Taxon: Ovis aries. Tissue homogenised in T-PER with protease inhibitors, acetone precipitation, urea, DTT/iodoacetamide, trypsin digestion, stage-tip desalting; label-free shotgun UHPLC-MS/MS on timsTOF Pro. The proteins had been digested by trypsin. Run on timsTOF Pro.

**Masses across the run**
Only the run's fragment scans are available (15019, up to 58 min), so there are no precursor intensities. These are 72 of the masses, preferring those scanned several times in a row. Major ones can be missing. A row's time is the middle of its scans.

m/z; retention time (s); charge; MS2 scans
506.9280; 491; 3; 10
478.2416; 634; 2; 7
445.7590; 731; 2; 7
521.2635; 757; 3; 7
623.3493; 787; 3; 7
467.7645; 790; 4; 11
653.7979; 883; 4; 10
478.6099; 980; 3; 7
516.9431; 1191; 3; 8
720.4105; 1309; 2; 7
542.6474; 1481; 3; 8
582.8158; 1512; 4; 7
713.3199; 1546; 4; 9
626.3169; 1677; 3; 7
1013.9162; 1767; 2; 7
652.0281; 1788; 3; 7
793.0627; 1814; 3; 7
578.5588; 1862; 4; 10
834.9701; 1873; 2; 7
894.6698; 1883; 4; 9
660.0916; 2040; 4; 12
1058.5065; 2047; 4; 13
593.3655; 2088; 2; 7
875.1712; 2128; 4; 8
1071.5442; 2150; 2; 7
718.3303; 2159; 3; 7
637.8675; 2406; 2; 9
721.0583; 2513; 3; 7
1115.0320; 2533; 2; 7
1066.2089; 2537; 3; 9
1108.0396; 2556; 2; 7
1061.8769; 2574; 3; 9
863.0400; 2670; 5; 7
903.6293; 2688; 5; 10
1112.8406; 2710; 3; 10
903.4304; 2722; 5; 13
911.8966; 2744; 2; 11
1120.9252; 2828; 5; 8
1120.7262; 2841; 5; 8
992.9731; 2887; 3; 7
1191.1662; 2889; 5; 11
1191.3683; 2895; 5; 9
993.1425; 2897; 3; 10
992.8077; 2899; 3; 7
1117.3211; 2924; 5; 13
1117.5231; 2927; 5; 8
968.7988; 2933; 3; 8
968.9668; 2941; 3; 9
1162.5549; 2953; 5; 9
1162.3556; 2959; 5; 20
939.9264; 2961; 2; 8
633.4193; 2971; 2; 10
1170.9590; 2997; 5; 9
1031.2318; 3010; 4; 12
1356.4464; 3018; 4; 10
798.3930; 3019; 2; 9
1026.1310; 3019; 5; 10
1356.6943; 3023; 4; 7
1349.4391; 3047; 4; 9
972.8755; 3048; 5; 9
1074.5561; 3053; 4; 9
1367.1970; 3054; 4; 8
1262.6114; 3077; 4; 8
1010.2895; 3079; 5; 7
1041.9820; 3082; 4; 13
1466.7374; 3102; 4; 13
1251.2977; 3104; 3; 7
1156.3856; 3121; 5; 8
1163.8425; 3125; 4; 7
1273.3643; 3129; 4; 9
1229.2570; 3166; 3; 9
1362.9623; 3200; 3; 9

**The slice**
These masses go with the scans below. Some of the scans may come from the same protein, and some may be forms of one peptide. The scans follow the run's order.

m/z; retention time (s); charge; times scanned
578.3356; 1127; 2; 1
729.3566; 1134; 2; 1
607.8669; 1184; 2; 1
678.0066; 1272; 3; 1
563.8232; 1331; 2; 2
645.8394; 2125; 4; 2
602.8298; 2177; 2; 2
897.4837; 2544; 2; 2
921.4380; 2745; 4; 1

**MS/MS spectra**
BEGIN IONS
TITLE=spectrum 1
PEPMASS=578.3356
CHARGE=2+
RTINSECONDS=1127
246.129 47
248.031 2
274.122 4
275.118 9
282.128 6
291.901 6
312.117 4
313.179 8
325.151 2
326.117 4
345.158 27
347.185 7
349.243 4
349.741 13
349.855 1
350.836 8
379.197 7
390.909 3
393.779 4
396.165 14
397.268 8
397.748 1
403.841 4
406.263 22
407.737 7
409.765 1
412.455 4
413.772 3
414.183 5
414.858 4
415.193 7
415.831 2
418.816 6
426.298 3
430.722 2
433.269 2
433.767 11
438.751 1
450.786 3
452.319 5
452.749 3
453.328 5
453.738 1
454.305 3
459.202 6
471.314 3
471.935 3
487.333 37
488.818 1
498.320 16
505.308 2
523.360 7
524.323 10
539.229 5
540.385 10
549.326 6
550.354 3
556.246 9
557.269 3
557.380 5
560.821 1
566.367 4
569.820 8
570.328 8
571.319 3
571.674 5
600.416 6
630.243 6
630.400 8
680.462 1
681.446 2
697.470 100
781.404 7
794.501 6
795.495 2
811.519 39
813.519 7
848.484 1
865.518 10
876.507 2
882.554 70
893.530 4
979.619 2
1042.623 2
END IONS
Possible sequences:
  C[Carbamidomethyl]IANPIKLAR [near certain]
From: Isoaspartyl peptidase/L-asparaginase (JEQ12_011131, A0A835ZXD8)
Ions assigned:
487.333	y4
600.416	y5 +I
697.470	y6 +P
349.243	y6^2+
811.519	y7 +N
406.263	y7^2+
882.554	y8 +A
498.320	y9^2+ +I
274.122	b2 +C[Carbamidomethyl]I
345.158	b3 +A
459.202	b4 +N
556.246	b5 +P
794.501	y7-NH3
397.748	y7-NH3^2+
865.518	y8-NH3
433.269	y8-NH3^2+
539.229	b5-NH3
246.129	a2
569.820	precursor-NH3^2+
452.319	int. PIKL
523.360	int. PIKLA

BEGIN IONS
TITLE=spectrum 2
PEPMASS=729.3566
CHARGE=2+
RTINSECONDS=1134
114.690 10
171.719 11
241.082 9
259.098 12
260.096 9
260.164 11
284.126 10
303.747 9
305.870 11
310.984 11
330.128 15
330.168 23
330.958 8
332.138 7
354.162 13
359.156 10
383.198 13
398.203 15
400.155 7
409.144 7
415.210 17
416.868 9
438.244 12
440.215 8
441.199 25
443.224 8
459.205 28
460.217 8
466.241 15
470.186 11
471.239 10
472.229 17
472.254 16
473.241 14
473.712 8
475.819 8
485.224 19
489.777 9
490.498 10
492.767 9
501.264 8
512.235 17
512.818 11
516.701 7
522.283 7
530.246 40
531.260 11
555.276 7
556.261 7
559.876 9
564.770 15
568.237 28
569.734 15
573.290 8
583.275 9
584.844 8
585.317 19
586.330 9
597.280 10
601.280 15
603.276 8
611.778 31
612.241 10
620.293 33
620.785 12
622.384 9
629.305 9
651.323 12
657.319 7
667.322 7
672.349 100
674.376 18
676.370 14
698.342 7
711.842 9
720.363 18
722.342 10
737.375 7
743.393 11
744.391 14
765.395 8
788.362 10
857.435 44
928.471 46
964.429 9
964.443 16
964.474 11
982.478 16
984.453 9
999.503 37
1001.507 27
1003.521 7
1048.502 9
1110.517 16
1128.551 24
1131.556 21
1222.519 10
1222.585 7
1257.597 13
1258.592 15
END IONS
Possible sequences:
  SLEEAANASLGHMK [near certain]
From: Isoaspartyl peptidase/L-asparaginase (JEQ12_011131, A0A835ZXD8)
Ions assigned:
415.210	y3 +HMK
472.229	y4 +G
585.317	y5 +L
672.349	y6 +S
743.393	y7 +A
857.435	y8 +N
928.471	y9 +A
999.503	y10 +A
1128.551	y11 +E
564.770	y11^2+
1257.597	y12 +E
629.305	y12^2+
330.168	b3 +SLE
459.205	b4 +E
530.246	b5 +A
601.280	b6 +A
982.478	y10-NH3
1110.517	y11-H2O
556.261	y11-NH3^2+
620.293	y12-H2O^2+
620.785	y12-NH3^2+
441.199	b4-H2O
512.235	b5-H2O
583.275	b6-H2O
573.290	a6
720.363	precursor-H2O^2+
330.128	int. EEA
1258.592	y12 isotope

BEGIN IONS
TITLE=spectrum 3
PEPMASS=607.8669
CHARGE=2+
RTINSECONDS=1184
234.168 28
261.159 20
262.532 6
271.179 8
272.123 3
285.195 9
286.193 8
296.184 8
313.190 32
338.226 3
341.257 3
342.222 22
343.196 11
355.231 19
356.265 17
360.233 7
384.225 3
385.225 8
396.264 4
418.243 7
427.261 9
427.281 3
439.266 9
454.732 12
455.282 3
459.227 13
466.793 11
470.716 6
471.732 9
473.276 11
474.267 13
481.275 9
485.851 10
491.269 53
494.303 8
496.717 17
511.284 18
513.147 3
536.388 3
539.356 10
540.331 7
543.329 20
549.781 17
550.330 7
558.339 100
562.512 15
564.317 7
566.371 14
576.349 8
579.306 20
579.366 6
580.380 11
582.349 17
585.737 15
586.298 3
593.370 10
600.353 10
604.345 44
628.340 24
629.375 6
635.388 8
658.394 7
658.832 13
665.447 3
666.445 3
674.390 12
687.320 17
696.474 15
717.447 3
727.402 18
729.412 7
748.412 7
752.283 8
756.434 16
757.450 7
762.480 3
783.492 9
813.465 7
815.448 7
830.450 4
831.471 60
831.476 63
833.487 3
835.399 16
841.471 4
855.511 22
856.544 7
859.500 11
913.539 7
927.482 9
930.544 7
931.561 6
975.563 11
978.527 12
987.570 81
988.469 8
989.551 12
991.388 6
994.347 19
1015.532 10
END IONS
Possible sequences:
  VKGVGGIIMVNK [near certain]
From: Isoaspartyl peptidase/L-asparaginase (JEQ12_011131, A0A835ZXD8)
Ions assigned:
261.159	y2 +NK
360.233	y3 +V
491.269	y4 +M
604.345	y5 +I
717.447	y6 +I
831.476	y8 +GG
930.544	y9 +V
987.570	y10 +G
558.339	y11^2+ +K
285.195	b3 +VKG
855.511	b9
343.196	y3-NH3
913.539	y9-NH3
481.275	b6-NH3
593.370	b7-H2O

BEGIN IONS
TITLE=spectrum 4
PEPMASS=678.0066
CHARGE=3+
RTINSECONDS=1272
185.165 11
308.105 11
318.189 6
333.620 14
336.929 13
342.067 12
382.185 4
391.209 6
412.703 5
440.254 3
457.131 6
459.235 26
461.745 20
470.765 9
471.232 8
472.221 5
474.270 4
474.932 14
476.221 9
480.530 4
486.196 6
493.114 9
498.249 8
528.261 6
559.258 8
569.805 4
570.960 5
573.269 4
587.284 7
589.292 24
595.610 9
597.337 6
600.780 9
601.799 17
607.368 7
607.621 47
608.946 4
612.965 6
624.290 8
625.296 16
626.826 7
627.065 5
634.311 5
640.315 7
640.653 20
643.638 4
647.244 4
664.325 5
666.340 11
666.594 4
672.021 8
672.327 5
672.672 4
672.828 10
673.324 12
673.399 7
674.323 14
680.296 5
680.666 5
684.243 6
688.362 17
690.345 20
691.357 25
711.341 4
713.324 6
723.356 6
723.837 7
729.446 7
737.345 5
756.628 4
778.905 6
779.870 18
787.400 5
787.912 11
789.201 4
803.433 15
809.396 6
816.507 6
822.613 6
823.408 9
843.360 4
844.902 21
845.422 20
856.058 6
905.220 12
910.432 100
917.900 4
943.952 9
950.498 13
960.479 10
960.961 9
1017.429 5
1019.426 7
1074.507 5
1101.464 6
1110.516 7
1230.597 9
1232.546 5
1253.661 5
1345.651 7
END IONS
Possible sequences:
  LVMDKTPHC[Carbamidomethyl]FLTDQGAAK [near certain]
From: Isoaspartyl peptidase/L-asparaginase (JEQ12_011131, A0A835ZXD8)
Ions assigned:
474.270	y5
589.292	y6 +D
690.345	y7 +T
803.433	y8 +L
950.498	y9 +F
1110.516	y10 +C[Carbamidomethyl]
624.290	y11^2+ +H
672.828	y12^2+ +P
723.356	y13^2+ +T
787.400	y14^2+ +K
844.902	y15^2+ +D
910.432	y16^2+ +M
640.315	y17^3+ +V
459.235	b4
688.362	b6 +KT
461.745	b8^2+ +PH
779.870	b13^2+
673.324	y7-NH3
185.165	a2
672.327	precursor-NH3^3+
476.221	int. MDKT

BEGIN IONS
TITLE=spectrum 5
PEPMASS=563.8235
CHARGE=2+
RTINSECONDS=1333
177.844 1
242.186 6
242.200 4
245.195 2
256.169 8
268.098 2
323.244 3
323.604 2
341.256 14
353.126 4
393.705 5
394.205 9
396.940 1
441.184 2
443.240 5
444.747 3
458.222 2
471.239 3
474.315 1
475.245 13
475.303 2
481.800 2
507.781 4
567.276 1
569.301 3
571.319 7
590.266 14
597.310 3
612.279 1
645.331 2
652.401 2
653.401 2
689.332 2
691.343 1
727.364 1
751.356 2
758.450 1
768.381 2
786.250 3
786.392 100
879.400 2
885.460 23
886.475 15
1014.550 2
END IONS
Possible sequences:
  IKVPVDWNR [near certain]
From: Uncharacterized protein (JEQ12_002032, A0A6P3TK65)
Ions assigned:
475.245	y3 +WNR
590.266	y4 +D
689.332	y5 +V
786.392	y6 +P
393.705	y6^2+
885.460	y7 +V
443.240	y7^2+
242.186	b2 +IK
341.256	b3 +V
652.401	b6 +PVD
458.222	y3-NH3
768.381	y6-H2O
323.244	b3-H2O
612.279	int. PVDWN

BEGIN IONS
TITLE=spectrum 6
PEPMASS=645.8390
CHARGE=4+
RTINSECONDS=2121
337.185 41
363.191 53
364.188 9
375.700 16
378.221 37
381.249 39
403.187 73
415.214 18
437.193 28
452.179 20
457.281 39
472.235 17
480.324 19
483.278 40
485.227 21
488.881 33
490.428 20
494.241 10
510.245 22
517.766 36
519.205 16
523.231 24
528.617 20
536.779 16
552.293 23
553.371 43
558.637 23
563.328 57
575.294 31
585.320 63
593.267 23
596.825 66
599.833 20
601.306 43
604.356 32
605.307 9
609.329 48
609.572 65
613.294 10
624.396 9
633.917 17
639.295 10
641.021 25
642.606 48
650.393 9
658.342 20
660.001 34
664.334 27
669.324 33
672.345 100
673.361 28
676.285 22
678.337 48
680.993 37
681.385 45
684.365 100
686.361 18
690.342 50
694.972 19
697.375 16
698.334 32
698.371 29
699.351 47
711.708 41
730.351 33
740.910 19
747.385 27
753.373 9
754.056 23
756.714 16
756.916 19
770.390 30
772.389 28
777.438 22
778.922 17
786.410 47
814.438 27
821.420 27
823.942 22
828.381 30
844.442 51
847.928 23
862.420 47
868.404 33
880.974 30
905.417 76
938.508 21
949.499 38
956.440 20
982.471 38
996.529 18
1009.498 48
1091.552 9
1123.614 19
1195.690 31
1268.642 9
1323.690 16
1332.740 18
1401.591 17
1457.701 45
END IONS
Relative to scan 2, this peptide measures about 1122.63 Da heavier. The peaks in common include scan 2's y3, y4, y5 and y6.
Possible sequences:
  LALFHVEQGKSLEEAANASLGHMK [very likely]
From: Isoaspartyl peptidase/L-asparaginase (JEQ12_011131, A0A835ZXD8)
Ions assigned:
415.214	y3 +HMK
472.235	y4 +G
585.320	y5 +L
672.345	y6 +S
1457.701	y14
938.508	b8
1123.614	b10 +GK
575.294	b16^3+
363.191	y7-H2O^2+
982.471	y10-NH3
596.825	b11-H2O^2+

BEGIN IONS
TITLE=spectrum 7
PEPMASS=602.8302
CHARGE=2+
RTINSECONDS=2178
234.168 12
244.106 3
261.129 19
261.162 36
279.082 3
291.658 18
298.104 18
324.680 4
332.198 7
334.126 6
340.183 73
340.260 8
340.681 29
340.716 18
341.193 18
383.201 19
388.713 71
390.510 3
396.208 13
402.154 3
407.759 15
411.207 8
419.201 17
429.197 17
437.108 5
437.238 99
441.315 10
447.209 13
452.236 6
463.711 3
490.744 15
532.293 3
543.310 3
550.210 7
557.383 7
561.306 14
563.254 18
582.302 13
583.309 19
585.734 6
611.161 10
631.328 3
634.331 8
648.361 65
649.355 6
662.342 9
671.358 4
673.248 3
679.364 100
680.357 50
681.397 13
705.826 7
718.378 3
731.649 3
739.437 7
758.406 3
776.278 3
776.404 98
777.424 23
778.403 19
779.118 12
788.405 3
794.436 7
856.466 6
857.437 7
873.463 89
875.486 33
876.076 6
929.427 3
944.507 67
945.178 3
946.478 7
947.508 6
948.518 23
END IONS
Possible sequences:
  FLAPPPPFYR [near certain]
From: Inter-alpha-trypsin inhibitor heavy chain H4 (JEQ12_008387, A0A835ZW72)
Ions assigned:
582.302	y4
679.364	y5 +P
340.183	y5^2+
776.404	y6 +P
388.713	y6^2+
873.463	y7 +P
437.238	y7^2+
944.507	y8 +A
261.162	b2 +FL
332.198	b3 +A
662.342	y5-NH3

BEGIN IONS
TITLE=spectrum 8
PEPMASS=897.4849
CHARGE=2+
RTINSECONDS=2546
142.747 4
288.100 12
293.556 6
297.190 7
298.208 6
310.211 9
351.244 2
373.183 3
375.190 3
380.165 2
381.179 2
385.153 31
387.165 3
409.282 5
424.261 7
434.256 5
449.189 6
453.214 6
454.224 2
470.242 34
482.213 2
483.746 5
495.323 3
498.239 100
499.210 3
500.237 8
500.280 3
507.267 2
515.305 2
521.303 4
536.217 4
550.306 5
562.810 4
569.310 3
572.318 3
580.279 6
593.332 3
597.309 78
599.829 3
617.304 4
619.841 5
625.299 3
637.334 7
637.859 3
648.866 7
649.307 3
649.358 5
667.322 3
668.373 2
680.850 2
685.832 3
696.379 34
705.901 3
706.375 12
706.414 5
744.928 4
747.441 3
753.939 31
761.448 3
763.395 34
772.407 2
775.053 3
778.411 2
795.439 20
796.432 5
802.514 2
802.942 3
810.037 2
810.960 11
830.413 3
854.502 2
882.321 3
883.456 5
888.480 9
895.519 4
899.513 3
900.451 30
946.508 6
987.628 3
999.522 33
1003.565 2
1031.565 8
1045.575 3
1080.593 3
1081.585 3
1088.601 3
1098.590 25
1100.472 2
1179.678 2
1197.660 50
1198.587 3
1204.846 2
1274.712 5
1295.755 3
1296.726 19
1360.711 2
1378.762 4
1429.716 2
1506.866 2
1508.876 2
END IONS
Possible sequences:
  [Acetyl]-MNPIVVVVHGGGASSISK [near certain]
From: Isoaspartyl peptidase/L-asparaginase (JEQ12_011131, A0A835ZXD8)
Ions assigned:
434.256	y4
521.303	y5 +S
649.358	y7 +GA
706.375	y8 +G
763.395	y9 +G
900.451	y10 +H
999.522	y11 +V
1098.590	y12 +V
1197.660	y13 +V
1296.726	y14 +V
648.866	y14^2+
1506.866	y16 +PI
753.939	y16^2+
810.960	y17^2+ +N
288.100	b2 +[Acetyl]-MN
385.153	b3 +P
498.239	b4 +I
597.309	b5 +V
696.379	b6 +V
795.439	b7 +V
1031.565	b9 +VH
1088.601	b10 +G
637.334	b13^2+ +GGA
1360.711	b14 +S
680.850	b14^2+
1080.593	y12-H2O
744.928	y16-H2O^2+
580.279	b5-NH3
778.411	b7-NH3
1429.716	b15-H2O
772.407	b16-NH3^2+
470.242	a4
569.310	a5
888.480	precursor-H2O^2+
310.211	int. PIV
375.190	int. SSIS
409.282	int. PIVV

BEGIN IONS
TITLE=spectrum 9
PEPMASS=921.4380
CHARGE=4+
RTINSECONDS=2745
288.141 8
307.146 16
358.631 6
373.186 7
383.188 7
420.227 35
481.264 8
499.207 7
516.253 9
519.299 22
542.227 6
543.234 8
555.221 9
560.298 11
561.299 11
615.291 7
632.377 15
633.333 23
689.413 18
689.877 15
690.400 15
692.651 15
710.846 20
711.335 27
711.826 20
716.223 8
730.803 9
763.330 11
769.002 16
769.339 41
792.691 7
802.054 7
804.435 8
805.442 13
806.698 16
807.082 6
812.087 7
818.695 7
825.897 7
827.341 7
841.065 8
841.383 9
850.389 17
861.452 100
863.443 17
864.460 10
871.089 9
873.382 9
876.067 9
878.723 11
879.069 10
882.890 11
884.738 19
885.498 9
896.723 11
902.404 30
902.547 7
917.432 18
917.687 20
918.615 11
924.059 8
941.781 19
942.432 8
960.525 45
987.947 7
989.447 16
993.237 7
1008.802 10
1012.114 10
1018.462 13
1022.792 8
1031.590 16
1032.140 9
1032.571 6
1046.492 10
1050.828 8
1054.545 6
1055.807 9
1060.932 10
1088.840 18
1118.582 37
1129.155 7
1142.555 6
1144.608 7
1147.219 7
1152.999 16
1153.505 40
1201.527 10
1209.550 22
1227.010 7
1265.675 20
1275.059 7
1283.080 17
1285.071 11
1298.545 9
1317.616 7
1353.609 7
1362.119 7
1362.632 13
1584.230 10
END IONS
Possible sequences:
  ALENDPDC[Carbamidomethyl]RHVIPMDPNTNDLFSAVGDGIVLC[Carbamidomethyl]K [near certain]
From: Uncharacterized protein (JEQ12_002032, A0A6P3TK65)
Ions assigned:
307.146	y2 +C[Carbamidomethyl]K
420.227	y3 +L
519.299	y4 +V
632.377	y5 +I
689.413	y6 +G
804.435	y7 +D
861.452	y8 +G
960.525	y9 +V
1118.582	y11 +SA
1265.675	y12 +F
633.333	y12^2+
689.877	y13^2+ +L
543.234	b5
710.846	b12^2+
987.947	b17^2+
692.651	b18^3+ +T
1152.999	b20^2+ +ND
769.002	b20^3+
1209.550	b21^2+ +L
806.698	b21^3+
1283.080	b22^2+ +F
884.738	b23^3+ +S
1362.119	b24^2+ +A
873.382	b15-H2O^2+
1353.609	b24-NH3^2+
542.227	int. PNTND
555.221	int. PMDPN
769.339	b20^3+ isotope
1153.505	b20^2+ isotope
1362.632	b24^2+ isotope

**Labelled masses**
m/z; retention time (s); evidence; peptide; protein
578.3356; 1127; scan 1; C[Carbamidomethyl]IANPIKLAR; Isoaspartyl peptidase/L-asparaginase (A0A835ZXD8)
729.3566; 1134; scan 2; SLEEAANASLGHMK; Isoaspartyl peptidase/L-asparaginase (A0A835ZXD8)
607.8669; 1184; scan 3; VKGVGGIIMVNK; Isoaspartyl peptidase/L-asparaginase (A0A835ZXD8)
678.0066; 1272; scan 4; LVMDKTPHC[Carbamidomethyl]FLTDQGAAK; Isoaspartyl peptidase/L-asparaginase (A0A835ZXD8)
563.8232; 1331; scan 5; IKVPVDWNR; Uncharacterized protein (A0A6P3TK65)
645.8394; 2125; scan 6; LALFHVEQGKSLEEAANASLGHMK; Isoaspartyl peptidase/L-asparaginase (A0A835ZXD8)
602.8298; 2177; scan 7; FLAPPPPFYR; Inter-alpha-trypsin inhibitor heavy chain H4 (A0A835ZW72)
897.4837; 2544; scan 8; [Acetyl]-MNPIVVVVHGGGASSISK; Isoaspartyl peptidase/L-asparaginase (A0A835ZXD8)
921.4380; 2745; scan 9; ALENDPDC[Carbamidomethyl]RHVIPMDPNTNDLFSAVGDGIVLC[Carbamidomethyl]K; Uncharacterized protein (A0A6P3TK65)

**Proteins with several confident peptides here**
- Scans 1, 2, 3, 4, 6 and 8: 6 peptides of Isoaspartyl peptidase/L-asparaginase (JEQ12_011131, A0A835ZXD8). These scans cover residues 1-18, 98-125, 234-257 and 260-271 of its 309 residues.
- Scans 5 and 9: 2 peptides of Uncharacterized protein (JEQ12_002032, A0A6P3TK65). These scans cover residues 133-165 and 433-441 of its 627 residues.